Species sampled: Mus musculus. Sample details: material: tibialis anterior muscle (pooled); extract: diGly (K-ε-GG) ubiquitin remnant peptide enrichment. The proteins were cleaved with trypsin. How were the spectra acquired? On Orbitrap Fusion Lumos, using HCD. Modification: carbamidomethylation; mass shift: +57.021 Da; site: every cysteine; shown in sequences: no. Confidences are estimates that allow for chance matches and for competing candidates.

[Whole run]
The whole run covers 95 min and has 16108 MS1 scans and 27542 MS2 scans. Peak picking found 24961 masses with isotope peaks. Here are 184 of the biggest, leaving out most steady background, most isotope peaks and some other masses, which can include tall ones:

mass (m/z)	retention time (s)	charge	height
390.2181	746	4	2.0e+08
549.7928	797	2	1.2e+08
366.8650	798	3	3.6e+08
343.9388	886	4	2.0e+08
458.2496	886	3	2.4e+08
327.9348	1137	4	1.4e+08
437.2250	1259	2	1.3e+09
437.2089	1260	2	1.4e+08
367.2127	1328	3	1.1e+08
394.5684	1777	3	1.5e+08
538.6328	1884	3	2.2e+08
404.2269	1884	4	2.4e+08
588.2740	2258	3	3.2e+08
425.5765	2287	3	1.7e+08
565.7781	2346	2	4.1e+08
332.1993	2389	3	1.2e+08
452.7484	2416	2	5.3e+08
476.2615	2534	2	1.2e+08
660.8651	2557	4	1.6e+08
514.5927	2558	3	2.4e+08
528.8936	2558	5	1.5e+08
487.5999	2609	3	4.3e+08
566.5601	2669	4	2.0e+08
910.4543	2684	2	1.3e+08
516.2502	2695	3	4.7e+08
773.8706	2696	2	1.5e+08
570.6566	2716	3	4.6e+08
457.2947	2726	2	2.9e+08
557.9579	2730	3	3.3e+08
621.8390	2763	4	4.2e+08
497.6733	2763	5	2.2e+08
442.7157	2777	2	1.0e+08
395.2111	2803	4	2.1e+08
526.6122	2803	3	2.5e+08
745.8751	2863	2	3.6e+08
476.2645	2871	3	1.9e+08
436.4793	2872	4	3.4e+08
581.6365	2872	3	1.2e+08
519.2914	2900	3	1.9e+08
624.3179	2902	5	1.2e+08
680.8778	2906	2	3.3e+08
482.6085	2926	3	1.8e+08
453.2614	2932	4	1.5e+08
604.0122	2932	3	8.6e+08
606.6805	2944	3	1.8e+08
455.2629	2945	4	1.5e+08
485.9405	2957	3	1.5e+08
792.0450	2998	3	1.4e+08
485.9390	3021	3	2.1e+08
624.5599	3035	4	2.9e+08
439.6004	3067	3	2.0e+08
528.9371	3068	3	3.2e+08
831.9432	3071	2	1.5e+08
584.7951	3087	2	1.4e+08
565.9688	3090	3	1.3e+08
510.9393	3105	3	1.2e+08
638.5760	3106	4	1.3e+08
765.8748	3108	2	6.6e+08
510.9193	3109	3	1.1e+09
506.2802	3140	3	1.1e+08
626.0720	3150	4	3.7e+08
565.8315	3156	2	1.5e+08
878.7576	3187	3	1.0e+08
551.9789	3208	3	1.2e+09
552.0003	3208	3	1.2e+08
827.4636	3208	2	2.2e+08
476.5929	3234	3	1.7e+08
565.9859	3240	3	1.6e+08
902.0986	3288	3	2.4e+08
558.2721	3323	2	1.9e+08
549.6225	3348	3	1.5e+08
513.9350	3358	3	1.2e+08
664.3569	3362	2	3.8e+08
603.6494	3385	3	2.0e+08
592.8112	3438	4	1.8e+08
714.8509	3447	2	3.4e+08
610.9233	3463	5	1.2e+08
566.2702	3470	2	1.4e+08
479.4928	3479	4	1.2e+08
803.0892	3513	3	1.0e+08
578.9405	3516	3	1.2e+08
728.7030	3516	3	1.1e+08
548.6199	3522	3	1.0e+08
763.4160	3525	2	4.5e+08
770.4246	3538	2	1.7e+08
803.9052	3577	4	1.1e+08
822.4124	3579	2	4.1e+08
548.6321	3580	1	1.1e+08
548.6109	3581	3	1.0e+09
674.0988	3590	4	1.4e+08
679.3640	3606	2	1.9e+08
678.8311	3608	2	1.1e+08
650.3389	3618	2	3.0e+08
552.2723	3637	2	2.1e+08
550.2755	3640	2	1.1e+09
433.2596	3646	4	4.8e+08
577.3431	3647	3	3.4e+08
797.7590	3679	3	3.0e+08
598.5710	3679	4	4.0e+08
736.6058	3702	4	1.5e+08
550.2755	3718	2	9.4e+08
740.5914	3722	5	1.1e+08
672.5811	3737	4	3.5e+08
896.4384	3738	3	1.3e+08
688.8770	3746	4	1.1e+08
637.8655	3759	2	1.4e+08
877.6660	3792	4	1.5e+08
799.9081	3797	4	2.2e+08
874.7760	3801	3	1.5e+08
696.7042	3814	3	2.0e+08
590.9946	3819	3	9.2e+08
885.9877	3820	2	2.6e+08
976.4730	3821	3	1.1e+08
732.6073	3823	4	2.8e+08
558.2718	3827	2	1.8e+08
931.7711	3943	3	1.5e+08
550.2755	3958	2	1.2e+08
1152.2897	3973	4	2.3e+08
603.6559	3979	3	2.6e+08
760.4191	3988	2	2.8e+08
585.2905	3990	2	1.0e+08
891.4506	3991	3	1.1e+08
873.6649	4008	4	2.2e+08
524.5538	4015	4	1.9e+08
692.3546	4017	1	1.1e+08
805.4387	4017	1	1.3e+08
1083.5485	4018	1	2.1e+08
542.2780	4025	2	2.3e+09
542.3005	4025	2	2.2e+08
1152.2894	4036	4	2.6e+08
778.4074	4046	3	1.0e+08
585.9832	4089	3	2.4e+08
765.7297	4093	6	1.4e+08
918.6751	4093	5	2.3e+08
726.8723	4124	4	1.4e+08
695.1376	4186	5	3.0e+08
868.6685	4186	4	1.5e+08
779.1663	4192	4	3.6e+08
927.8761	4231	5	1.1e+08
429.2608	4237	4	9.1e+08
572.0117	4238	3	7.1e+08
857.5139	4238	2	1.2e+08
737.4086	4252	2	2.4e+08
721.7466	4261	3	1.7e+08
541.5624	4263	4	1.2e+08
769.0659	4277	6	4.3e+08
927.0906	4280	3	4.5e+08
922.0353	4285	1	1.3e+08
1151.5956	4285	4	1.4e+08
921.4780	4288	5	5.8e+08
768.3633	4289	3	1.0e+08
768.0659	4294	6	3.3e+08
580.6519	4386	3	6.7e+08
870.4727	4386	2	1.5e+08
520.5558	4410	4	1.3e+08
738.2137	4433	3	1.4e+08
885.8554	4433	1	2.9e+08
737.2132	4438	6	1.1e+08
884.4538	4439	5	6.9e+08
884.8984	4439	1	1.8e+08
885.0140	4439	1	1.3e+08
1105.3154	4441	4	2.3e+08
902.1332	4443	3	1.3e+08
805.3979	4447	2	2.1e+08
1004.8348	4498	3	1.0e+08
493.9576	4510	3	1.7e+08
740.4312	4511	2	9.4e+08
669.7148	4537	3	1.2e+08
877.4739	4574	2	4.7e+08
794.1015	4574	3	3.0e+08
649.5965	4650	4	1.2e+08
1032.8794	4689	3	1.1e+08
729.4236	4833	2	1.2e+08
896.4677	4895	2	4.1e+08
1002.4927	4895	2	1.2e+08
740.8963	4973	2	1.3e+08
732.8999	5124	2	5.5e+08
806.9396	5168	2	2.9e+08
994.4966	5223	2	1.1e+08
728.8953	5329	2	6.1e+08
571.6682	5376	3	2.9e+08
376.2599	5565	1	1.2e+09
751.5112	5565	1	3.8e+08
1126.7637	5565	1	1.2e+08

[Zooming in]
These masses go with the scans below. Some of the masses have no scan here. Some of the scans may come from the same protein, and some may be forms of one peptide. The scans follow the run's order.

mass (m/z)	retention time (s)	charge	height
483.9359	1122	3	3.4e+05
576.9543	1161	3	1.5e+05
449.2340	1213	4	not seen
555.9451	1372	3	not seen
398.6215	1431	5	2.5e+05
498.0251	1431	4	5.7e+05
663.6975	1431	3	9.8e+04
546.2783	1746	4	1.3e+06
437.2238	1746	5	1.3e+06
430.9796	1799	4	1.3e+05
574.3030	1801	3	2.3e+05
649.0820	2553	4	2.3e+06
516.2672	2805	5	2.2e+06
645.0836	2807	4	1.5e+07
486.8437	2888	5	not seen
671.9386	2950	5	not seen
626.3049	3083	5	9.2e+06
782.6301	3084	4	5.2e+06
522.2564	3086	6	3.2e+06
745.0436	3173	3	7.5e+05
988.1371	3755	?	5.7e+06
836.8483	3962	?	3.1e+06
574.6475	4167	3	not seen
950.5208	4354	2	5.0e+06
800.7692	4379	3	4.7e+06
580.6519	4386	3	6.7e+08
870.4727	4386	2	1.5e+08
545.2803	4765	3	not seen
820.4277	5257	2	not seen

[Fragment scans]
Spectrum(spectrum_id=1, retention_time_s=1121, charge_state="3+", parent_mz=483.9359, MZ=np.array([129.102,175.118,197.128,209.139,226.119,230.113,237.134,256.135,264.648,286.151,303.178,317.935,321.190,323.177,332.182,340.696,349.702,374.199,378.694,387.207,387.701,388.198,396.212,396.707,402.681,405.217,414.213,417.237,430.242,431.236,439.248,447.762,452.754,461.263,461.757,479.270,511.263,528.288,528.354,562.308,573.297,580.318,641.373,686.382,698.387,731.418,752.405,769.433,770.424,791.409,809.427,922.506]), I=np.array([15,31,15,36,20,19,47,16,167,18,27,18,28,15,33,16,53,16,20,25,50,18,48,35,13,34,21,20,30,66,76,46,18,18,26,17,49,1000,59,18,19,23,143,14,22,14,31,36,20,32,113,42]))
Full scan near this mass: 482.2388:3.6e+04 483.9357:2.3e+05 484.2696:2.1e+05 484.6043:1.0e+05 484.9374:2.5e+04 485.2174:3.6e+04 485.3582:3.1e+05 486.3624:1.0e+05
Likeliest peptide: HVK[GG]TTQLPQQR
Probability correct: 99%
Alternative assignments: none close
Assignments:
* 175.118 = y(1)
* 209.139 = a(2)
* 226.119 = int(PQ)
* 230.113 = int(TQ)
* 237.134 = b(2)
* 256.135 = y(4)-NH3²⁺
* 264.648 = y(4)²⁺
* 286.151 = y(2)-NH3
* 303.178 = y(2)
* 321.190 = y(5)²⁺
* 332.182 = b(5)-H2O²⁺
* 396.212 = b(6)-H2O²⁺
* 396.707 = b(6)-NH3²⁺
* 405.217 = b(6)²⁺
* 414.213 = y(3)-NH3
* 431.236 = y(3)
* 452.754 = b(7)-H2O²⁺
* 461.263 = b(3)-H2O
* 461.757 = b(7)²⁺
* 479.270 = b(3)
* 511.263 = y(4)-NH3
* 528.288 = y(4)
* 562.308 = b(4)-H2O
* 573.297 = int(K[GG]TTQ)
* 580.318 = b(4)
* 641.373 = y(5)
* 752.405 = y(6)-NH3
* 769.433 = y(6)
* 791.409 = b(6)-H2O
* 809.427 = b(6)
* 922.506 = b(7)

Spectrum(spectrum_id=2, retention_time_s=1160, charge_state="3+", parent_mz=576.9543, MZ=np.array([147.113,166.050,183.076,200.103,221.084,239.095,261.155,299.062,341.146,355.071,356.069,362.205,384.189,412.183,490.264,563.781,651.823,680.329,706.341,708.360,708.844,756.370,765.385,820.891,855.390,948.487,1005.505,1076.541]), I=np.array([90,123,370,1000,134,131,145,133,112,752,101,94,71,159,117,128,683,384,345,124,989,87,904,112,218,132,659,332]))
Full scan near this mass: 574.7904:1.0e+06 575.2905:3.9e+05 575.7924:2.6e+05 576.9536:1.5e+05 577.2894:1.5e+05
Likeliest peptide: AQIGGPEAGK[GG]SEQSGAK
Probability correct: 99%
Alternative assignments: none close
Assignments:
* 147.113 = y(1)
* 183.076 = b(2)-NH3
* 200.103 = b(2)
* 341.146 = int(GGPE)
* 362.205 = y(4)
* 490.264 = y(5)
* 651.823 = y(12)²⁺
* 680.329 = y(13)²⁺
* 706.341 = y(7)
* 708.844 = y(14)²⁺
* 756.370 = b(15)²⁺
* 765.385 = y(15)²⁺
* 820.891 = y(16)-NH3²⁺
* 948.487 = y(8)
* 1005.505 = y(9)
* 1076.541 = y(10)

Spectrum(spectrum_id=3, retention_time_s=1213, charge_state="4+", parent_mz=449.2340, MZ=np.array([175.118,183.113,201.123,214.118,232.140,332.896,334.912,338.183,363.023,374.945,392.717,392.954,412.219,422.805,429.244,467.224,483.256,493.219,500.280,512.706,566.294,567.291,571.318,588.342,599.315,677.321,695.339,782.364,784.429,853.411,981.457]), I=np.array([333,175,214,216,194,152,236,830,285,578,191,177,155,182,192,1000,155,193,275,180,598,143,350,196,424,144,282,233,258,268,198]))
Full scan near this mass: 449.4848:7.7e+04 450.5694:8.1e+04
Likeliest peptide: KATQAAK[GG]QASEVEYR
Probability correct: 99%
Alternative assignments: none close
Assignments:
* 175.118 = y(1)
* 183.113 = b(2)-NH3
* 338.183 = y(2)
* 412.219 = b(4)-NH3
* 429.244 = b(4)
* 467.224 = y(3)
* 483.256 = b(5)-NH3
* 500.280 = b(5)
* 566.294 = y(4)
* 571.318 = b(6)
* 677.321 = y(5)-H2O
* 695.339 = y(5)
* 782.364 = y(6)
* 853.411 = y(7)
* 981.457 = y(8)

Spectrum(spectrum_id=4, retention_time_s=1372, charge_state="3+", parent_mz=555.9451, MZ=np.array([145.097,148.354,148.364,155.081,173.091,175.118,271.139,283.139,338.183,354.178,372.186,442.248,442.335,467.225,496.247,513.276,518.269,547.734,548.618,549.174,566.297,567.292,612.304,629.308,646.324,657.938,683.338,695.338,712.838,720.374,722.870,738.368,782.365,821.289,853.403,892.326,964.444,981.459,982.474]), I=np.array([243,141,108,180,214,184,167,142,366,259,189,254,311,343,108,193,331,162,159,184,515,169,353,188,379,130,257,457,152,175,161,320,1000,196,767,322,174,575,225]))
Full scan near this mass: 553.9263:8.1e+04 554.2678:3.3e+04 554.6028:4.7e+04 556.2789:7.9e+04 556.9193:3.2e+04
Relative to scan 3, the neutral mass is about 128.09 Da lighter. The peaks in common include scan 3's y(1), y(2), y(3), y(4), y(5), y(6), y(7) and y(8). Shifted by that mass: that scan's b(5) to 372.186 (b(4) here).
Likeliest peptide: ATQAAK[GG]QASEVEYR
Probability correct: 99%
Alternative assignments: none close
Assignments:
* 145.097 = a(2)
* 155.081 = b(2)-H2O
* 173.091 = b(2)
* 175.118 = y(1)
* 271.139 = int(QAA)
* 283.139 = b(3)-H2O
* 338.183 = y(2)
* 354.178 = b(4)-H2O
* 372.186 = b(4)
* 467.225 = y(3)
* 513.276 = int(QAAK[GG])
* 566.297 = y(4)
* 612.304 = y(9)²⁺
* 683.338 = y(11)²⁺
* 695.338 = y(5)
* 738.368 = y(12)-H2O²⁺
* 782.365 = y(6)
* 853.403 = y(7)
* 964.444 = y(8)-NH3
* 981.459 = y(8)

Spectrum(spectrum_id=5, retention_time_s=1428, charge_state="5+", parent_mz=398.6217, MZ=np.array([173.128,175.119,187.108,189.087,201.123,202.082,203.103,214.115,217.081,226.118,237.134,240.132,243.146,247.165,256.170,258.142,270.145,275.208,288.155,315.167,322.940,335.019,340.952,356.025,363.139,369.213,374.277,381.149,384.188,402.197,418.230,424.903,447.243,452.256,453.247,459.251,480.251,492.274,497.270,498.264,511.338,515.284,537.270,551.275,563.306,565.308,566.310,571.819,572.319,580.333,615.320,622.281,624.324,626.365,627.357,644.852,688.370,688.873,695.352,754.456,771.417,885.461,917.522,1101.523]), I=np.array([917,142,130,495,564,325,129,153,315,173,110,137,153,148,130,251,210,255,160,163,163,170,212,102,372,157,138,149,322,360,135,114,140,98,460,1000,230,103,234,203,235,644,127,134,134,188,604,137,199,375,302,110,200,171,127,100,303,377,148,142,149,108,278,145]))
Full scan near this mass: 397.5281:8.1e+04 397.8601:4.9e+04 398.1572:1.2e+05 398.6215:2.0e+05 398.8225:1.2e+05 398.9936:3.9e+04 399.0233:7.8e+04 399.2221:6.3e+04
Likeliest peptide: TVSNLVSENKYKDHVKK
Probability correct: 99%
Alternative assignments: none close
Assignments:
* 173.128 = a(2)
* 187.108 = int(VS)
* 189.087 = int(SE-CO)
* 201.123 = b(2)
* 202.082 = int(SN)
* 217.081 = int(SE)
* 237.134 = int(HV)
* 243.146 = int(NK)
* 256.170 = y(4)²⁺
* 270.145 = b(3)-H2O
* 275.208 = y(2)
* 288.155 = b(3)
* 315.167 = int(SNL)
* 369.213 = y(6)-NH3²⁺
* 374.277 = y(3)
* 384.188 = b(4)-H2O
* 402.197 = b(4)
* 459.251 = y(11)³⁺
* 492.274 = y(12)³⁺
* 497.270 = b(5)-H2O
* 498.264 = b(5)-NH3
* 511.338 = y(4)
* 515.284 = b(5)
* 571.819 = y(9)-NH3²⁺
* 580.333 = y(9)²⁺
* 626.365 = y(5)
* 644.852 = y(10)²⁺
* 688.370 = y(11)²⁺
* 688.873 = y(11)²⁺ iso1
* 754.456 = y(6)
* 917.522 = y(7)

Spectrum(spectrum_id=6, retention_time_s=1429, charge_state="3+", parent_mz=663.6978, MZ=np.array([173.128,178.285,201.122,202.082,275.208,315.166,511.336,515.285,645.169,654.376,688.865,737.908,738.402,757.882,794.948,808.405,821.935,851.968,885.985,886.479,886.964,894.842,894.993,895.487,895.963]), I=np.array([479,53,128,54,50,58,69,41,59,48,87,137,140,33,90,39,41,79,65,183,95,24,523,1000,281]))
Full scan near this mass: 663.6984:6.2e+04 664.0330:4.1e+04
The same neutral mass as scan 5, in a different charge state and at about the same time. Shared peaks include that scan's b(2), b(5), y(2) and y(4).
Likeliest peptide: TVSNLVSENKYKDHVKK
Probability correct: 90%
Alternative assignments: none close
Assignments:
* 173.128 = a(2)
* 201.122 = b(2)
* 202.082 = int(SN)
* 275.208 = y(2)
* 315.166 = int(SNL)
* 511.336 = y(4)
* 515.285 = b(5)
* 737.908 = y(12)²⁺
* 808.405 = b(14)²⁺
* 885.985 = y(15)-H2O²⁺
* 886.479 = y(15)-NH3²⁺
* 894.993 = y(15)²⁺
* 895.487 = y(15)²⁺ iso1

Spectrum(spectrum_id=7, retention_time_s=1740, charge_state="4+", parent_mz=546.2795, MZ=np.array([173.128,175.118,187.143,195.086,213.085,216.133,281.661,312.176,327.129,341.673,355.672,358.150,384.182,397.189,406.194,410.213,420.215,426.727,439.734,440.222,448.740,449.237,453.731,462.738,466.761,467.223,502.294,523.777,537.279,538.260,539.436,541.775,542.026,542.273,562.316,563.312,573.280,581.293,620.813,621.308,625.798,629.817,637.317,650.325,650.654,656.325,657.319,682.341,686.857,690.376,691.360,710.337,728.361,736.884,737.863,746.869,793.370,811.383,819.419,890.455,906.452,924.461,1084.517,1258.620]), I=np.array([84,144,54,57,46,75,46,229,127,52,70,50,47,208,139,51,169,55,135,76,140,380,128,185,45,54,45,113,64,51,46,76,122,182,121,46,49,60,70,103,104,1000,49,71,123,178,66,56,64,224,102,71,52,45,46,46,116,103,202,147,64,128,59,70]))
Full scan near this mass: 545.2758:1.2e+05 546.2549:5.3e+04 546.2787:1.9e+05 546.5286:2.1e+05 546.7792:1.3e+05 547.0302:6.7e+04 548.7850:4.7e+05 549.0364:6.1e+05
Likeliest peptide: SKGHYHTIPDNLEQLHHR
Probability correct: 99%
Alternative assignments: none close
Assignments:
* 175.118 = y(1)
* 195.086 = int(GH)
* 213.085 = int(PD)
* 216.133 = b(2)
* 281.661 = y(4)²⁺
* 312.176 = y(2)
* 327.129 = int(PDN)
* 355.672 = b(6)²⁺
* 358.150 = int(GHY)
* 397.189 = b(7)-H2O²⁺
* 406.194 = b(7)²⁺
* 410.213 = b(4)
* 420.215 = y(10)³⁺
* 449.237 = y(3)
* 453.731 = b(8)-H2O²⁺
* 462.738 = b(8)²⁺
* 466.761 = y(7)²⁺
* 523.777 = y(8)²⁺
* 537.279 = y(13)³⁺
* 541.775 = p-H2O⁴⁺
* 542.026 = p-NH3⁴⁺
* 542.273 = p-NH3⁴⁺ iso1
* 562.316 = y(4)
* 573.280 = b(5)
* 581.293 = y(9)²⁺
* 620.813 = y(10)-H2O²⁺
* 621.308 = y(10)-NH3²⁺
* 625.798 = b(11)²⁺
* 629.817 = y(10)²⁺
* 637.317 = y(15)³⁺
* 656.325 = y(16)³⁺
* 682.341 = b(12)²⁺
* 690.376 = y(5)
* 710.337 = b(6)
* 728.361 = y(12)-NH3²⁺
* 736.884 = y(12)²⁺
* 737.863 = b(13)-H2O²⁺
* 746.869 = b(13)²⁺
* 793.370 = b(7)-H2O
* 811.383 = b(7)
* 819.419 = y(6)
* 906.452 = b(8)-H2O
* 924.461 = b(8)
* 1258.620 = y(10)

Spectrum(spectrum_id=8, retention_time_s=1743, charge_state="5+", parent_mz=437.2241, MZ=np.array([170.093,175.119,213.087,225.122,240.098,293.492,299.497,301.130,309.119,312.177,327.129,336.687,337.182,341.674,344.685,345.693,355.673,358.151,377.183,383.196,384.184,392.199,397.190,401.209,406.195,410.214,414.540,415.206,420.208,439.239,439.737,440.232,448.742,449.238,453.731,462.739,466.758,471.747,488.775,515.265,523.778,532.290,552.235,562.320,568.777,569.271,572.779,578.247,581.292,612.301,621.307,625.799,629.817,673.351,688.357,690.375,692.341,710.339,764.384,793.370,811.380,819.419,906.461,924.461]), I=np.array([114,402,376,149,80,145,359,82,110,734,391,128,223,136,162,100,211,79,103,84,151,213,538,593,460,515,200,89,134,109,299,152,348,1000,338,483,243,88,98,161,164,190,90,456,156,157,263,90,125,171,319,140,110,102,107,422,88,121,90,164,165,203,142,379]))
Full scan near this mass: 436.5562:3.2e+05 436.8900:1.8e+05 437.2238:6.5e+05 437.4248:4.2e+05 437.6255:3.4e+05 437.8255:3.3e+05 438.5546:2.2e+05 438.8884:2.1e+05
Same neutral mass as scan 7, at another charge and at about the same time. The peaks in common include scan 7's y(4), y(5), y(6), y(7)²⁺, y(8)²⁺, y(9)²⁺, y(10)²⁺ and y(10)³⁺.
Likeliest peptide: SKGHYHTIPDNLEQLHHR
Probability correct: 99%
Alternative assignments: none close
Assignments:
* 175.119 = y(1)
* 213.087 = int(PD)
* 225.122 = y(3)²⁺
* 301.130 = int(HY)
* 312.177 = y(2)
* 327.129 = int(PDN)
* 337.182 = y(5)-NH3²⁺
* 345.693 = y(5)²⁺
* 355.673 = b(6)²⁺
* 358.151 = int(GHY)
* 392.199 = b(4)-H2O
* 397.190 = b(7)-H2O²⁺
* 401.209 = y(6)-H2O²⁺
* 406.195 = b(7)²⁺
* 410.214 = b(4)
* 420.208 = y(10)³⁺
* 449.238 = y(3)
* 453.731 = b(8)-H2O²⁺
* 462.739 = b(8)²⁺
* 466.758 = y(7)²⁺
* 515.265 = y(8)-NH3²⁺
* 523.778 = y(8)²⁺
* 562.320 = y(4)
* 568.777 = b(10)²⁺
* 572.779 = y(9)-NH3²⁺
* 581.292 = y(9)²⁺
* 621.307 = y(10)-NH3²⁺
* 625.799 = b(11)²⁺
* 629.817 = y(10)²⁺
* 673.351 = y(5)-NH3
* 690.375 = y(5)
* 710.339 = b(6)
* 793.370 = b(7)-H2O
* 811.380 = b(7)
* 819.419 = y(6)
* 906.461 = b(8)-H2O
* 924.461 = b(8)

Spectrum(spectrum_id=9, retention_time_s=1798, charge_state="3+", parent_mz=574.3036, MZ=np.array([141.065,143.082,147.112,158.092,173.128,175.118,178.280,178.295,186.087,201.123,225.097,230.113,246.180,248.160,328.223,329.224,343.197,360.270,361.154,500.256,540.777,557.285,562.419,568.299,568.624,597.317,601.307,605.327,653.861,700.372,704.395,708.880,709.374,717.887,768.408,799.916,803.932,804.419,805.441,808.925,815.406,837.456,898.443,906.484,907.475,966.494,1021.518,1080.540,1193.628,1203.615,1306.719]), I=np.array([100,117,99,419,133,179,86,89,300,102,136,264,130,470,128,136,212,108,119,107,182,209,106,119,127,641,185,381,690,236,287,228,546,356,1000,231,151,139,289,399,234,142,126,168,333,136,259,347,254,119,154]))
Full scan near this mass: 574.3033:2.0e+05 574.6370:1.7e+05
Likeliest peptide: NATQILNEKEYK[GG]R
Probability correct: 95%
Alternative assignments: none close
Assignments:
* 158.092 = a(2)
* 175.118 = y(1)
* 186.087 = b(2)
* 230.113 = int(TQ)
* 343.197 = int(TQI)
* 540.777 = y(7)²⁺
* 568.299 = p-H2O³⁺
* 568.624 = p-NH3³⁺
* 597.317 = y(8)²⁺
* 653.861 = y(9)²⁺
* 708.880 = y(10)-H2O²⁺
* 709.374 = y(4)
* 717.887 = y(10)²⁺
* 768.408 = y(11)²⁺
* 803.932 = y(12)²⁺
* 837.456 = y(5)
* 966.494 = y(6)
* 1080.540 = y(7)
* 1193.628 = y(8)
* 1306.719 = y(9)

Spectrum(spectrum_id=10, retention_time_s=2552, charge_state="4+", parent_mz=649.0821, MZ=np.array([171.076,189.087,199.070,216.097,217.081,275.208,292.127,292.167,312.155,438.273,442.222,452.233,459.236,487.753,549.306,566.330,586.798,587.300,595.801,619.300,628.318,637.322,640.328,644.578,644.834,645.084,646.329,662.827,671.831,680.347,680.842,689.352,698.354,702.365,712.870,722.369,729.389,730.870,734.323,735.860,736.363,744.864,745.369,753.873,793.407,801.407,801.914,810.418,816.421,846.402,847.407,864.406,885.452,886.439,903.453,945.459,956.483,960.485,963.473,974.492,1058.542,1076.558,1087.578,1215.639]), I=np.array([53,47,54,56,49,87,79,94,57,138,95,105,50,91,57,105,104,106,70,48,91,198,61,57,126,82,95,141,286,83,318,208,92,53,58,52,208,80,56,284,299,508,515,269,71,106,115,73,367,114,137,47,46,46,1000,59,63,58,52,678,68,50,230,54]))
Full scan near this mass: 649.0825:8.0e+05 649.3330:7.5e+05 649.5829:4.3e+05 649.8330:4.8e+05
Likeliest peptide: ESLIM[Oxidation]HHVLNTSQLASSYQYKK
Probability correct: 99%
Alternative assignments: none close
Assignments:
* 189.087 = a(2)
* 199.070 = b(2)-H2O
* 216.097 = int(NT)
* 217.081 = b(2)
* 275.208 = y(2)
* 292.167 = int(YK)
* 312.155 = b(3)-H2O
* 438.273 = y(3)
* 452.233 = y(7)²⁺
* 487.753 = y(8)²⁺
* 549.306 = y(4)-NH3
* 566.330 = y(4)
* 586.798 = b(10)-H2O²⁺
* 587.300 = b(10)-NH3²⁺
* 595.801 = b(10)²⁺
* 637.322 = b(11)-H2O²⁺
* 644.578 = p-H2O⁴⁺
* 644.834 = p-NH3⁴⁺
* 645.084 = p-NH3⁴⁺ iso1
* 646.329 = b(11)²⁺
* 680.842 = b(12)-H2O²⁺
* 702.365 = y(12)²⁺
* 729.389 = y(5)
* 744.864 = b(13)-H2O²⁺
* 745.369 = b(13)-NH3²⁺
* 753.873 = b(13)²⁺
* 801.407 = b(14)-H2O²⁺
* 801.914 = b(14)-NH3²⁺
* 810.418 = b(14)²⁺
* 816.421 = y(6)
* 846.402 = b(7)-H2O
* 864.406 = b(7)
* 885.452 = y(7)-H2O
* 886.439 = y(7)-NH3
* 903.453 = y(7)
* 945.459 = b(8)-H2O
* 956.483 = y(8)-H2O
* 963.473 = b(8)
* 974.492 = y(8)
* 1058.542 = b(9)-H2O
* 1076.558 = b(9)
* 1087.578 = y(9)
* 1215.639 = y(10)

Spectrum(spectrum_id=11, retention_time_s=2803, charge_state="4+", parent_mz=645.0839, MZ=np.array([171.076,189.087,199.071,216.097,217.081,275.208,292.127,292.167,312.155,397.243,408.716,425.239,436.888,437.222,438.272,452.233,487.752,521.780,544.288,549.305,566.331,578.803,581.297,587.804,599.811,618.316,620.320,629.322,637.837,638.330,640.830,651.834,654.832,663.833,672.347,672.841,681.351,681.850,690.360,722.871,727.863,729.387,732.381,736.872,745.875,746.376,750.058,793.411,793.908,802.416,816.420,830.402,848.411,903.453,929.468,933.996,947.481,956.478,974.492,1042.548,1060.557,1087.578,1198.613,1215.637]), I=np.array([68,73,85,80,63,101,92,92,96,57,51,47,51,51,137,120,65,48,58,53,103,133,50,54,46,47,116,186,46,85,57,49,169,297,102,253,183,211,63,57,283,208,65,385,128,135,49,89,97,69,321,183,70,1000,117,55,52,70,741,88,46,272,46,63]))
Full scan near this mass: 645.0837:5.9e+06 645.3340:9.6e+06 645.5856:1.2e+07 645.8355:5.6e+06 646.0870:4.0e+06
Compared with scan 10, the neutral mass is about 15.99 Da lighter. The peaks in common include scan 10's y(5), y(6), y(7), y(7)²⁺, y(8), y(8)²⁺, y(9) and y(10). Moved by the same mass, divided by the ion's charge: that scan's b(7) to 848.411, b(8) to 947.481, b(9) to 1060.557, b(10)²⁺ to 587.804, b(11)²⁺ to 638.330.
Likeliest peptide: ESLIMHHVLNTSQLASSYQYKK
Probability correct: 99%
Alternative assignments: none close
Assignments:
* 189.087 = a(2)
* 199.071 = b(2)-H2O
* 216.097 = int(NT)
* 217.081 = b(2)
* 275.208 = y(2)
* 292.127 = int(YQ)
* 292.167 = int(YK)
* 312.155 = b(3)-H2O
* 408.716 = y(6)²⁺
* 425.239 = b(4)-H2O
* 438.272 = y(3)
* 452.233 = y(7)²⁺
* 487.752 = y(8)²⁺
* 521.780 = b(9)-H2O²⁺
* 544.288 = y(9)²⁺
* 549.305 = y(4)-NH3
* 566.331 = y(4)
* 578.803 = b(10)-H2O²⁺
* 587.804 = b(10)²⁺
* 599.811 = y(10)-NH3²⁺
* 629.322 = b(11)-H2O²⁺
* 638.330 = b(11)²⁺
* 640.830 = p-NH3⁴⁺
* 651.834 = y(11)²⁺
* 672.841 = b(12)-H2O²⁺
* 681.850 = b(12)²⁺
* 729.387 = y(5)
* 736.872 = b(13)-H2O²⁺
* 745.875 = b(13)²⁺
* 746.376 = b(13)²⁺ iso1
* 750.058 = y(19)³⁺
* 793.411 = b(14)-H2O²⁺
* 793.908 = b(14)-NH3²⁺
* 802.416 = b(14)²⁺
* 816.420 = y(6)
* 830.402 = b(7)-H2O
* 848.411 = b(7)
* 903.453 = y(7)
* 929.468 = b(8)-H2O
* 933.996 = y(16)²⁺
* 947.481 = b(8)
* 956.478 = y(8)-H2O
* 974.492 = y(8)
* 1042.548 = b(9)-H2O
* 1060.557 = b(9)
* 1087.578 = y(9)
* 1198.613 = y(10)-NH3
* 1215.637 = y(10)

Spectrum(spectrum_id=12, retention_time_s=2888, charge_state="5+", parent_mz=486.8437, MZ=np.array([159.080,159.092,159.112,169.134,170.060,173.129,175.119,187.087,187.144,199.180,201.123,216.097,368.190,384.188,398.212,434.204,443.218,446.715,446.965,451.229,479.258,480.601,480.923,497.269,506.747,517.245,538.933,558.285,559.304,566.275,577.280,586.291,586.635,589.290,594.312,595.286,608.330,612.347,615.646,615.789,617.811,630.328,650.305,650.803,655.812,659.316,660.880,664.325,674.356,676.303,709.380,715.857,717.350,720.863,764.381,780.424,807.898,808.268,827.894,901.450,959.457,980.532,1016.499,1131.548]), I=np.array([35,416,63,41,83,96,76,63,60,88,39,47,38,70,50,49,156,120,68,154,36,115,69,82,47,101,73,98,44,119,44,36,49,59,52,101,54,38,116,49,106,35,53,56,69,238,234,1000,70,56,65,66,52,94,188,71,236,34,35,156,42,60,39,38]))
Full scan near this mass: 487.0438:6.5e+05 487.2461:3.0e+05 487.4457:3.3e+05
Likeliest peptide: MSQLGIWSSIPDRPEHFHHR
Probability correct: 99%
Alternative assignments: none close
Assignments:
* 159.092 = imm(W)
* 173.129 = int(SI-CO)
* 175.119 = y(1)
* 201.123 = int(SI)
* 216.097 = int(SQ)
* 443.218 = y(10)³⁺
* 517.245 = b(5)
* 538.933 = y(13)³⁺
* 558.285 = y(8)²⁺
* 595.286 = int(PDRPE)
* 615.789 = y(9)²⁺
* 630.328 = b(6)
* 655.812 = y(10)-NH3²⁺
* 664.325 = y(10)²⁺
* 720.863 = y(11)²⁺
* 764.381 = y(12)²⁺
* 807.898 = y(13)²⁺
* 959.457 = y(7)

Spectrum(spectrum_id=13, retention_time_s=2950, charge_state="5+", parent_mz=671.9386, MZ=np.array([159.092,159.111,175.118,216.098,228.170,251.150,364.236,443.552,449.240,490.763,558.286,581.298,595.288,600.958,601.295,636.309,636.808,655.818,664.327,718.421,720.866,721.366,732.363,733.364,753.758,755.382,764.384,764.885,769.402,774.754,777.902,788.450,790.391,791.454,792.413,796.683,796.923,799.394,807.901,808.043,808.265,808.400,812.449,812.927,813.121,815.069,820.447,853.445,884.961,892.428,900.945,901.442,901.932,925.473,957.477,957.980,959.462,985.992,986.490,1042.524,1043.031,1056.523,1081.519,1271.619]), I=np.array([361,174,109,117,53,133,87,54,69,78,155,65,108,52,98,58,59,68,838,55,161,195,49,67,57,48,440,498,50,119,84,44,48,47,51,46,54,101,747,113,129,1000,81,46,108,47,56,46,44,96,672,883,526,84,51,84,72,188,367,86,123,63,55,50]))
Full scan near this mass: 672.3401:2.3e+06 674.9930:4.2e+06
Likeliest peptide: VKYKENYMSQLGIWSSIPDRPEHFHHR with an M+1 precursor
Probability correct: 99%
Alternative assignments: none close
Assignments:
* 159.092 = imm(W)
* 175.118 = y(1)
* 216.098 = int(SQ)
* 228.170 = b(2)
* 449.240 = y(3)
* 558.286 = y(8)²⁺
* 595.288 = int(PDRPE)
* 600.958 = y(14)³⁺
* 601.295 = y(14)³⁺ iso1
* 636.309 = b(10)²⁺
* 636.808 = b(10)²⁺ iso1
* 655.818 = y(10)-NH3²⁺
* 664.327 = y(10)²⁺
* 720.866 = y(11)²⁺
* 721.366 = b(12)²⁺
* 733.364 = y(5)
* 755.382 = y(12)-H2O²⁺
* 764.384 = y(12)²⁺
* 764.885 = y(12)²⁺ iso1
* 769.402 = b(13)-NH3²⁺
* 777.902 = b(13)²⁺
* 799.394 = b(20)³⁺
* 807.901 = y(13)²⁺
* 808.400 = y(13)²⁺ iso1
* 892.428 = y(14)-NH3²⁺
* 900.945 = y(14)²⁺
* 901.442 = y(14)²⁺ iso1
* 925.473 = b(7)
* 957.477 = y(15)²⁺
* 957.980 = b(16)²⁺
* 959.462 = y(7)
* 985.992 = y(16)²⁺
* 986.490 = y(16)²⁺ iso1
* 1042.524 = y(17)²⁺
* 1043.031 = y(17)²⁺ iso1
* 1056.523 = b(8)
* 1271.619 = b(10)

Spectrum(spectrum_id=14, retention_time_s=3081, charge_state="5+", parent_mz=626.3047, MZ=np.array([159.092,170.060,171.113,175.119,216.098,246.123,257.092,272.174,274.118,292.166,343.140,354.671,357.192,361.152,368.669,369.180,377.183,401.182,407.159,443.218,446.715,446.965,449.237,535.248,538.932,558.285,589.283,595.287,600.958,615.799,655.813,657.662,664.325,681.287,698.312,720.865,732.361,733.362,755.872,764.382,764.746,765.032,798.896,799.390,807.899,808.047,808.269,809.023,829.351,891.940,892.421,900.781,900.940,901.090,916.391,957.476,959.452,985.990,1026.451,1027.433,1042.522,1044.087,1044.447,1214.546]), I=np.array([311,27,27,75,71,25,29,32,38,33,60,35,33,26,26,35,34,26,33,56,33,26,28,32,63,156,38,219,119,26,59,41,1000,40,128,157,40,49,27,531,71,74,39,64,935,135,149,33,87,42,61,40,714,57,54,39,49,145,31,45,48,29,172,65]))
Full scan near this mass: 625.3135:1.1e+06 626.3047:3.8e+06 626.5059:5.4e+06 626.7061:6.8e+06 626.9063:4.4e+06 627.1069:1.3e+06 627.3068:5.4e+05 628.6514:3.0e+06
Relative to scan 12, the neutral mass is about 697.31 Da heavier. Recurring here: scan 12's y(7), y(8)²⁺, y(9)²⁺, y(10)³⁺, y(11)²⁺, y(12)²⁺, y(13)²⁺ and y(13)³⁺. Moved by the same mass: scan 12's b(5) to 1214.546 (b(10) here).
Likeliest peptide: YKENYMSQLGIWSSIPDRPEHFHHR
Probability correct: 99%
Alternative assignments: none close
Assignments:
* 159.092 = imm(W)
* 171.113 = int(LG)
* 175.119 = y(1)
* 216.098 = int(SQ)
* 246.123 = int(WS-CO)
* 274.118 = int(WS)
* 292.166 = b(2)
* 343.140 = int(WSS-H2O)
* 357.192 = int(GIW)
* 361.152 = int(WSS)
* 407.159 = int(ENY)
* 443.218 = y(10)³⁺
* 449.237 = y(3)
* 535.248 = b(4)
* 538.932 = y(13)³⁺
* 558.285 = y(8)²⁺
* 595.287 = int(PDRPE)
* 600.958 = y(14)³⁺
* 615.799 = y(9)²⁺
* 655.813 = b(11)-NH3²⁺
* 657.662 = y(16)³⁺
* 664.325 = b(11)²⁺
* 681.287 = b(5)-NH3
* 698.312 = b(5)
* 720.865 = y(11)²⁺
* 733.362 = y(5)
* 755.872 = y(12)-NH3²⁺
* 764.382 = y(12)²⁺
* 798.896 = y(13)-H2O²⁺
* 799.390 = y(13)-NH3²⁺
* 807.899 = y(13)²⁺
* 829.351 = b(6)
* 891.940 = b(15)-H2O²⁺
* 892.421 = b(15)-NH3²⁺
* 900.940 = b(15)²⁺
* 916.391 = b(7)
* 957.476 = y(15)²⁺
* 959.452 = y(7)
* 985.990 = y(16)²⁺
* 1026.451 = b(8)-H2O
* 1027.433 = b(8)-NH3
* 1042.522 = y(17)²⁺
* 1044.447 = b(8)
* 1214.546 = b(10)

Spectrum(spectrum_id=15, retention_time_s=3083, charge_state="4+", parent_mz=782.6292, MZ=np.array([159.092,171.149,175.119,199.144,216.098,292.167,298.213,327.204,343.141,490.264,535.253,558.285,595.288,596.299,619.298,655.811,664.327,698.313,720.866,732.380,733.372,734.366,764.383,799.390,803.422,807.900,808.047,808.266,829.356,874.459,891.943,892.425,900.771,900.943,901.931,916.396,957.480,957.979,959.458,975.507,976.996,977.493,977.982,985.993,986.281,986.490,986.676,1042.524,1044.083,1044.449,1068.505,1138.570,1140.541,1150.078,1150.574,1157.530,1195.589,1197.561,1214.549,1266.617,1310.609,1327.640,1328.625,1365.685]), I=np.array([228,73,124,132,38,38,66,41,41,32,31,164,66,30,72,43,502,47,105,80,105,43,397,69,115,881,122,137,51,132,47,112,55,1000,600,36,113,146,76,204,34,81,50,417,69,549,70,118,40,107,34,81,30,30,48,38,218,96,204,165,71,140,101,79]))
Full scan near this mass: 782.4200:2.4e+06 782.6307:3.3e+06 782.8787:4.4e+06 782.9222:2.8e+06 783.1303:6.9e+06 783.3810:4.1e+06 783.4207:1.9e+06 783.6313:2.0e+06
Same neutral mass as scan 14, at another charge and at about the same time. The peaks in common include scan 14's y(7), y(8)²⁺, y(11)²⁺, y(12)²⁺, y(13)²⁺, y(15)²⁺, y(16)²⁺ and y(17)²⁺.
Likeliest peptide: YKENYMSQLGIWSSIPDRPEHFHHR
Probability correct: 99%
Alternative assignments: none close
Assignments:
* 159.092 = imm(W)
* 175.119 = y(1)
* 216.098 = int(SQ)
* 292.167 = b(2)
* 535.253 = b(4)
* 558.285 = y(8)²⁺
* 595.288 = int(PDRPE)
* 596.299 = y(4)
* 655.811 = b(11)-NH3²⁺
* 664.327 = b(11)²⁺
* 698.313 = b(5)
* 720.866 = y(11)²⁺
* 733.372 = y(5)
* 764.383 = y(12)²⁺
* 799.390 = y(13)-NH3²⁺
* 807.900 = y(13)²⁺
* 829.356 = b(6)
* 891.943 = b(15)-H2O²⁺
* 892.425 = b(15)-NH3²⁺
* 900.943 = b(15)²⁺
* 916.396 = b(7)
* 957.480 = y(15)²⁺
* 957.979 = y(15)²⁺ iso1
* 959.458 = y(7)
* 976.996 = y(16)-H2O²⁺
* 977.493 = y(16)-NH3²⁺
* 985.993 = y(16)²⁺
* 986.490 = y(16)²⁺ iso1
* 1042.524 = y(17)²⁺
* 1044.449 = b(8)
* 1150.078 = y(19)²⁺
* 1150.574 = y(19)²⁺ iso1
* 1157.530 = b(9)
* 1214.549 = b(10)
* 1266.617 = b(21)²⁺
* 1310.609 = b(11)-NH3
* 1327.640 = b(11)
Probably co-isolated: VVVAGYTAALNCAVR, charge 2, m/z 782.42; its peaks: b(2) 199.144, b(3) 298.213, y(5) 619.298, y(6) 732.380, y(7) 803.422, y(8) 874.459, y(9) 975.507, y(10) 1138.570, y(11) 1195.589

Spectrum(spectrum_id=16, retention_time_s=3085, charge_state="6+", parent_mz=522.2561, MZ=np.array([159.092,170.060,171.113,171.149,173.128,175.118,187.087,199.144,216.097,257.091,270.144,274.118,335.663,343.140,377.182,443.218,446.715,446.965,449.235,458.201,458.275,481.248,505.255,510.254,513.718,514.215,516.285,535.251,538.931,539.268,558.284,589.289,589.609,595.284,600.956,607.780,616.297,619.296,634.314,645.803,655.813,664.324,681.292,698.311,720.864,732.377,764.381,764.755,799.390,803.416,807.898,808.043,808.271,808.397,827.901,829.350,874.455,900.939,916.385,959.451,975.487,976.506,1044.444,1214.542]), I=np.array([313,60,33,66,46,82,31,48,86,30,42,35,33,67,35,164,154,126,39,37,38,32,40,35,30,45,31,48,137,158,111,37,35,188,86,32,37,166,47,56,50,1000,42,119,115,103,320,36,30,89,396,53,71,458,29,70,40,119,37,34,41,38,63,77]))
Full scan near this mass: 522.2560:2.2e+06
Likeliest peptide: YKENYMSQLGIWSSIPDRPEHFHHR with an M+1 precursor
Probability correct: 99%
Alternative assignments: none close
Assignments:
* 159.092 = imm(W)
* 171.113 = int(LG)
* 175.118 = y(1)
* 216.097 = int(SQ)
* 274.118 = int(WS)
* 443.218 = y(10)³⁺
* 449.235 = y(3)
* 513.718 = b(8)-H2O²⁺
* 514.215 = b(8)-NH3²⁺
* 535.251 = b(4)
* 538.931 = y(13)³⁺
* 539.268 = y(13)³⁺ iso1
* 558.284 = y(8)²⁺
* 595.284 = int(PDRPE)
* 600.956 = y(14)³⁺
* 607.780 = b(10)²⁺
* 655.813 = b(11)-NH3²⁺
* 664.324 = b(11)²⁺
* 681.292 = b(5)-NH3
* 698.311 = b(5)
* 720.864 = y(11)²⁺
* 764.381 = y(12)²⁺
* 799.390 = y(13)-NH3²⁺
* 807.898 = y(13)²⁺
* 808.397 = y(13)²⁺ iso1
* 829.350 = b(6)
* 900.939 = b(15)²⁺
* 916.385 = b(7)
* 959.451 = y(7)
* 1044.444 = b(8)
* 1214.542 = b(10)

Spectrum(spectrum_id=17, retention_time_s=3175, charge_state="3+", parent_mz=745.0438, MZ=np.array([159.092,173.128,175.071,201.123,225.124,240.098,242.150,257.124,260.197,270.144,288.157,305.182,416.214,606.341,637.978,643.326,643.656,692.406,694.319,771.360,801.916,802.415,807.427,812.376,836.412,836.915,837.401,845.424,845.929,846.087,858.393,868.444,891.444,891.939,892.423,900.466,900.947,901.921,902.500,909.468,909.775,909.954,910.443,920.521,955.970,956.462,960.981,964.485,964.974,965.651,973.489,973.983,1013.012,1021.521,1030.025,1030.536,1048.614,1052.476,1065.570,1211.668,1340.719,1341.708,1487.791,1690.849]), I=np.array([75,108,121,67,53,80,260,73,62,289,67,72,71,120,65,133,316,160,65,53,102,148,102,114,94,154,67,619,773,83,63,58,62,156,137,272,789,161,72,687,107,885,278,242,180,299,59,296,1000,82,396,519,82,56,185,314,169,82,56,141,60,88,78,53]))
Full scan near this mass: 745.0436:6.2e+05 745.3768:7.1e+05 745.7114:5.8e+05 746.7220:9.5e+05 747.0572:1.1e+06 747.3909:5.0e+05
Likeliest peptide: SSLQQSDFEYKLDREFLK
Probability correct: 99%
Alternative assignments: none close
Assignments:
* 173.128 = int(SL-CO)
* 175.071 = b(2)
* 201.123 = int(SL)
* 242.150 = int(LQ)
* 257.124 = int(QQ)
* 260.197 = y(2)
* 270.144 = b(3)-H2O
* 288.157 = b(3)
* 416.214 = b(4)
* 606.341 = y(9)²⁺
* 692.406 = y(5)
* 771.360 = b(13)²⁺
* 801.916 = y(12)²⁺
* 802.415 = y(12)²⁺ iso1
* 807.427 = y(6)
* 836.412 = y(13)-H2O²⁺
* 836.915 = y(13)-NH3²⁺
* 845.424 = y(13)²⁺
* 845.929 = y(13)²⁺ iso1
* 900.466 = y(14)-H2O²⁺
* 900.947 = y(14)-NH3²⁺
* 902.500 = y(7)-H2O
* 909.468 = y(14)²⁺
* 920.521 = y(7)
* 964.485 = y(15)-H2O²⁺
* 964.974 = y(15)-NH3²⁺
* 973.489 = y(15)²⁺
* 973.983 = y(15)²⁺ iso1
* 1021.521 = y(16)-NH3²⁺
* 1030.025 = y(16)²⁺
* 1048.614 = y(8)
* 1211.668 = y(9)
* 1340.719 = y(10)
* 1487.791 = y(11)

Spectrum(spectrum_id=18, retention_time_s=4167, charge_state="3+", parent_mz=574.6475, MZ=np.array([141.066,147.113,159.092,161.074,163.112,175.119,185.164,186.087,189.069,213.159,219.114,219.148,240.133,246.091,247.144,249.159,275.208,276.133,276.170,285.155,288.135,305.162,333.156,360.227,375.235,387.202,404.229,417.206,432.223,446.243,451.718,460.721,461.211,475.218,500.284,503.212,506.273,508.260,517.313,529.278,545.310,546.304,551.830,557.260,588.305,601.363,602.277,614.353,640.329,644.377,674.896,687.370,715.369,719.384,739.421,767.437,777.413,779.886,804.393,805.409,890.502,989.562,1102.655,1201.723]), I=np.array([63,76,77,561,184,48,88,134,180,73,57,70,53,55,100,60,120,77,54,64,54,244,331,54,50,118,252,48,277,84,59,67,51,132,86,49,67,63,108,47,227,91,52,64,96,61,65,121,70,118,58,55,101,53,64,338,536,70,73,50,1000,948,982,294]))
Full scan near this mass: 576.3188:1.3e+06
Likeliest peptide: GMGGAFVLVLYD[Dehydrated]EIKK
Probability correct: 65%
Alternative assignments: GMGGAFVLVLYDE[Dehydrated]IKK (prob. 20%)
The fragments leave the site open.
Assignments for the leading candidate:
* 147.113 = y(1)
* 161.074 = a(2)
* 185.164 = int(VL-CO)
* 186.087 = int(GGA)
* 189.069 = b(2)
* 213.159 = int(VL)
* 219.114 = int(AF)
* 219.148 = int(FV-CO)
* 246.091 = b(3)
* 247.144 = int(FV)
* 275.208 = y(2)
* 276.133 = int(GAF)
* 333.156 = int(GGAF)
* 360.227 = int(FVL)
* 503.212 = b(6)-H2O
* 551.830 = y(9)²⁺
* 601.363 = y(10)²⁺
* 602.277 = b(7)-H2O
* 614.353 = y(5)
* 674.896 = y(11)²⁺
* 767.437 = y(14)²⁺
* 777.413 = y(6)
* 890.502 = y(7)
* 989.562 = y(8)
* 1102.655 = y(9)
* 1201.723 = y(10)

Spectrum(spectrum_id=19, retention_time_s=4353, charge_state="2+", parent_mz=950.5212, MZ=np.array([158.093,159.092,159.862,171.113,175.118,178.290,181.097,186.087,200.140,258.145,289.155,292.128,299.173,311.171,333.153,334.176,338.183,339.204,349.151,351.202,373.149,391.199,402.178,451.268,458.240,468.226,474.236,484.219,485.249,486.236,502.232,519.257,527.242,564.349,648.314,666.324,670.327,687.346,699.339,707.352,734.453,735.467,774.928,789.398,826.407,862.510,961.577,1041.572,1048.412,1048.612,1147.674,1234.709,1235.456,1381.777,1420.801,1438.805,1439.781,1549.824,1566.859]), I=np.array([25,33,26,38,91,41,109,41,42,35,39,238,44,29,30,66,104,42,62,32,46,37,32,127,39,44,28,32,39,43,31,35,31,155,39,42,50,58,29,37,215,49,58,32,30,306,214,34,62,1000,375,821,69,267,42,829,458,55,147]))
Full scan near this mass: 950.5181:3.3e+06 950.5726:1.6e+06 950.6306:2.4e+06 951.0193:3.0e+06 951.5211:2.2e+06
Likeliest peptide: GLYQGFSVSVQGIIIYR
Probability correct: 99%
Alternative assignments: none close
Assignments:
* 158.093 = y(1)-NH3
* 171.113 = b(2)
* 175.118 = y(1)
* 186.087 = int(QG)
* 292.128 = int(YQ)
* 299.173 = int(QGI)
* 333.153 = int(QGF)
* 334.176 = b(3)
* 338.183 = y(2)
* 349.151 = int(YQG)
* 391.199 = int(GFSV)
* 451.268 = y(3)
* 502.232 = b(5)-NH3
* 519.257 = b(5)
* 564.349 = y(4)
* 648.314 = b(6)-H2O
* 666.324 = b(6)
* 734.453 = y(6)
* 774.928 = y(14)-H2O²⁺
* 862.510 = y(7)
* 961.577 = y(8)
* 1048.612 = y(9)
* 1147.674 = y(10)
* 1234.709 = y(11)
* 1381.777 = y(12)
* 1420.801 = y(13)-H2O
* 1438.805 = y(13)
* 1549.824 = y(14)-NH3
* 1566.859 = y(14)

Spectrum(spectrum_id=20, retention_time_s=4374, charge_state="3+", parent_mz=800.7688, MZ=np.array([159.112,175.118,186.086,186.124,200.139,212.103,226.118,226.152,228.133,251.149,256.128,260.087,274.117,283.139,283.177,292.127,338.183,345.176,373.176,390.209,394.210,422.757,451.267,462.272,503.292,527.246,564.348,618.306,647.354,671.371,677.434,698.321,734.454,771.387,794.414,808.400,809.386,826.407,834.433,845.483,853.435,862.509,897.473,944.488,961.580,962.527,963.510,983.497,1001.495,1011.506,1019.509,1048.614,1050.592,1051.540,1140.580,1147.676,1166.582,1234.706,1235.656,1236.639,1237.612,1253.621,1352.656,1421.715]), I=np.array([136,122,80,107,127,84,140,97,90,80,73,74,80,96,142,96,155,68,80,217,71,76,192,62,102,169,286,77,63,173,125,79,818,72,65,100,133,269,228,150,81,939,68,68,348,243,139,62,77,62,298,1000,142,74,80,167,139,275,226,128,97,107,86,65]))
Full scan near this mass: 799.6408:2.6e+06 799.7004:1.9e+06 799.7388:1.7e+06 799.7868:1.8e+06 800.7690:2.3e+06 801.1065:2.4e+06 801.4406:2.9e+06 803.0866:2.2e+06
Compared with scan 19, this peptide measures about 500.26 Da heavier. Shared peaks include scan 19's y(3), y(4), y(6), y(7), y(8), y(9), y(10) and y(11). Shifted by that mass: that scan's b(2) to 671.371 (b(7) here), b(3) to 834.433 (b(8) here), b(5) to 1019.509 (b(10) here), b(6) to 1166.582 (b(11) here).
Likeliest peptide: SDGLKGLYQGFSVSVQGIIIYR
Probability correct: 99%
Alternative assignments: none close
Assignments:
* 175.118 = y(1)
* 186.086 = int(QG)
* 186.124 = int(KG)
* 200.139 = int(VQ-CO)
* 228.133 = int(VQ)
* 260.087 = b(3)
* 292.127 = int(YQ)
* 338.183 = y(2)
* 345.176 = a(4)
* 373.176 = b(4)
* 451.267 = y(3)
* 462.272 = int(KGLY)
* 564.348 = y(4)
* 618.306 = b(12)-H2O²⁺
* 671.371 = b(7)
* 677.434 = y(5)
* 734.454 = y(6)
* 834.433 = b(8)
* 845.483 = y(7)-NH3
* 853.435 = b(17)-H2O²⁺
* 862.509 = y(7)
* 944.488 = b(9)-H2O
* 961.580 = y(8)
* 1001.495 = b(10)-H2O
* 1019.509 = b(10)
* 1048.614 = y(9)
* 1147.676 = y(10)
* 1166.582 = b(11)
* 1234.706 = y(11)
* 1253.621 = b(12)
* 1421.715 = b(14)-H2O

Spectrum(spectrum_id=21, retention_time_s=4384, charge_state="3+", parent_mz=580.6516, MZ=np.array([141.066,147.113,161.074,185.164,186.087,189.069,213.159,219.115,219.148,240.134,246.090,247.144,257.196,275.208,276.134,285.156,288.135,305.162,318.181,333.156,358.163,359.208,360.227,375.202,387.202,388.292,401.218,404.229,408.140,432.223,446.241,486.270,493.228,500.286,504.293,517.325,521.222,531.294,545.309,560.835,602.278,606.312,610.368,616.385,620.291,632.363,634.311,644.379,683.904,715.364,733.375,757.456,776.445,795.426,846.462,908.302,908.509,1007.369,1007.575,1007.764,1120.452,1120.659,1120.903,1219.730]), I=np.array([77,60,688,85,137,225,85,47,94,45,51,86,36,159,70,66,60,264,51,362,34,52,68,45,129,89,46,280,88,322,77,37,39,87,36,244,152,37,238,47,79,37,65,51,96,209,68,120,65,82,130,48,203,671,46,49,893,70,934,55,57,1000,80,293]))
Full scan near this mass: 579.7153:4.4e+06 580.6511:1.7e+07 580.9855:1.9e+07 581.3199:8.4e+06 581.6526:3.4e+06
Likeliest peptide: GMGGAFVLVLYDEIKK
Probability correct: 99%
Alternative assignments: none close
Assignments:
* 147.113 = y(1)
* 161.074 = a(2)
* 185.164 = int(VL-CO)
* 186.087 = int(GGA)
* 189.069 = b(2)
* 213.159 = int(VL)
* 219.115 = int(AF)
* 219.148 = int(FV-CO)
* 246.090 = b(3)
* 247.144 = int(FV)
* 257.196 = y(2)-H2O
* 275.208 = y(2)
* 276.134 = int(GAF)
* 318.181 = int(AFV)
* 333.156 = int(GGAF)
* 358.163 = int(DEI)
* 360.227 = int(FVL)
* 375.202 = int(GAFV)
* 388.292 = y(3)
* 408.140 = int(YDE)
* 446.241 = y(7)-NH3²⁺
* 504.293 = y(8)²⁺
* 521.222 = b(6)
* 560.835 = y(9)²⁺
* 602.278 = b(7)-H2O
* 610.368 = y(10)²⁺
* 620.291 = b(7)
* 632.363 = y(5)
* 683.904 = y(11)²⁺
* 715.364 = b(8)-H2O
* 733.375 = b(8)
* 776.445 = y(14)²⁺
* 795.426 = y(6)
* 908.509 = y(7)
* 1007.575 = y(8)
* 1120.659 = y(9)
* 1219.730 = y(10)

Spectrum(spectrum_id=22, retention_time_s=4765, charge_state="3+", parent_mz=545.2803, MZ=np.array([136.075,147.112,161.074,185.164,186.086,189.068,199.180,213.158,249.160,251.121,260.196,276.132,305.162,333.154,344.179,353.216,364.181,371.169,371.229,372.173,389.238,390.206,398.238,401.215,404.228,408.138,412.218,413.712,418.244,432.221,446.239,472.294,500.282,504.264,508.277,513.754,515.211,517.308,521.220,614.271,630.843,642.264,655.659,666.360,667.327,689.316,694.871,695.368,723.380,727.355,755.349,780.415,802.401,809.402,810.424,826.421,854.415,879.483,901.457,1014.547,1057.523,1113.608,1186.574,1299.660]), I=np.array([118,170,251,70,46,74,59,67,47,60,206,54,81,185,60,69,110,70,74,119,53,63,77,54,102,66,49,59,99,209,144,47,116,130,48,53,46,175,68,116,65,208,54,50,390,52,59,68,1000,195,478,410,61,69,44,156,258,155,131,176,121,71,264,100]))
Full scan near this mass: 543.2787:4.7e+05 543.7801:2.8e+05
Likeliest peptide: unidentified

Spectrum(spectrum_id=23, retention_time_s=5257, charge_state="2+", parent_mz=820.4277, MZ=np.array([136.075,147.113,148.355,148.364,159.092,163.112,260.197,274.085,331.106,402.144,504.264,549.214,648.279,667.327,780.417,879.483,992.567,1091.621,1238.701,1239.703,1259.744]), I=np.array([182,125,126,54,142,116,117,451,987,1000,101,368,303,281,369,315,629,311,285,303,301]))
Likeliest peptide: [Formyl]-GMGGAFVLVLYDEIK
Probability correct: 90%
Alternative assignments: none close
Assignments:
* 136.075 = imm(Y)
* 147.113 = y(1)
* 260.197 = y(2)
* 274.085 = b(3)
* 331.106 = b(4)
* 402.144 = b(5)
* 504.264 = y(4)
* 549.214 = b(6)
* 648.279 = b(7)
* 667.327 = y(5)
* 780.417 = y(6)
* 879.483 = y(7)
* 992.567 = y(8)
* 1091.621 = y(9)
* 1238.701 = y(10)
* 1239.703 = y(10) iso1

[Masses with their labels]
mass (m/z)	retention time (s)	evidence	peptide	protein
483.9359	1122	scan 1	HVK[GG]TTQLPQQR	Neb
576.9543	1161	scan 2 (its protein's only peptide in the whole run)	AQIGGPEAGK[GG]SEQSGAK	Hspb1 (rests on one peptide)
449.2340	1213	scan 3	KATQAAK[GG]QASEVEYR	Neb
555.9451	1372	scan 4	ATQAAK[GG]QASEVEYR	Neb
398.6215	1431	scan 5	TVSNLVSENKYKDHVKK	Neb
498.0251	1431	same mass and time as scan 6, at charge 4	TVSNLVSENKYKDHVKK	Neb
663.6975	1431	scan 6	TVSNLVSENKYKDHVKK	Neb
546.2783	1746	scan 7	SKGHYHTIPDNLEQLHHR	Neb
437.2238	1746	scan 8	SKGHYHTIPDNLEQLHHR	Neb
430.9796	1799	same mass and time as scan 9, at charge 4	NATQILNEKEYK[GG]R	Neb
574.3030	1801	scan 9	NATQILNEKEYK[GG]R	Neb
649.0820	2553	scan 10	ESLIM[Oxidation]HHVLNTSQLASSYQYKK	Neb
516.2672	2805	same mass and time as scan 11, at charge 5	ESLIMHHVLNTSQLASSYQYKK	Neb
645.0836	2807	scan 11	ESLIMHHVLNTSQLASSYQYKK	Neb
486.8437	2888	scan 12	MSQLGIWSSIPDRPEHFHHR	Neb
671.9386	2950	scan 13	VKYKENYMSQLGIWSSIPDRPEHFHHR with an M+1 precursor	Neb
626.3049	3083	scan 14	YKENYMSQLGIWSSIPDRPEHFHHR	Neb
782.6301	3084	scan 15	YKENYMSQLGIWSSIPDRPEHFHHR	Neb
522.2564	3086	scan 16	YKENYMSQLGIWSSIPDRPEHFHHR with an M+1 precursor	Neb
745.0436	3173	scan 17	SSLQQSDFEYKLDREFLK	Neb
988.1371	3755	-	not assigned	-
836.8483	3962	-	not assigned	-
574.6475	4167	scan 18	GMGGAFVLVLYD[Dehydrated]EIKK (site uncertain)	Slc25a4 (or a close relative)
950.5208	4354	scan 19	GLYQGFSVSVQGIIIYR	Slc25a4
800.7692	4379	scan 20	SDGLKGLYQGFSVSVQGIIIYR	Slc25a4
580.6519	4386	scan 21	GMGGAFVLVLYDEIKK	Slc25a4 (or a close relative)
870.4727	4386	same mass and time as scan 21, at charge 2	GMGGAFVLVLYDEIKK	Slc25a4 (or a close relative)
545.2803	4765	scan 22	not assigned	-
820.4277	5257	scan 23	[Formyl]-GMGGAFVLVLYDEIK	Slc25a4 (or a close relative)

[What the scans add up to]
- Scans 1, 3, 4, 5, 6, 7, 8, 9, 10, 11, 12, 13, 14, 15, 16 and 17: 11 peptides of Nebulin (Neb, A0A571BF58). These scans cover residues 6023-6049, 6332-6349, 6401-6417, 6506-6520, 6607-6628, 6633-6650, 6760-6772 and 7434-7444 of its 7523 residues.
- Scans 18, 19, 20, 21 and 23: 4 peptides of ADP/ATP translocase 1 (Slc25a4, P48962). These scans cover residues 167-188 and 281-296 of its 298 residues. 2 of the peptides could also come from a close relative.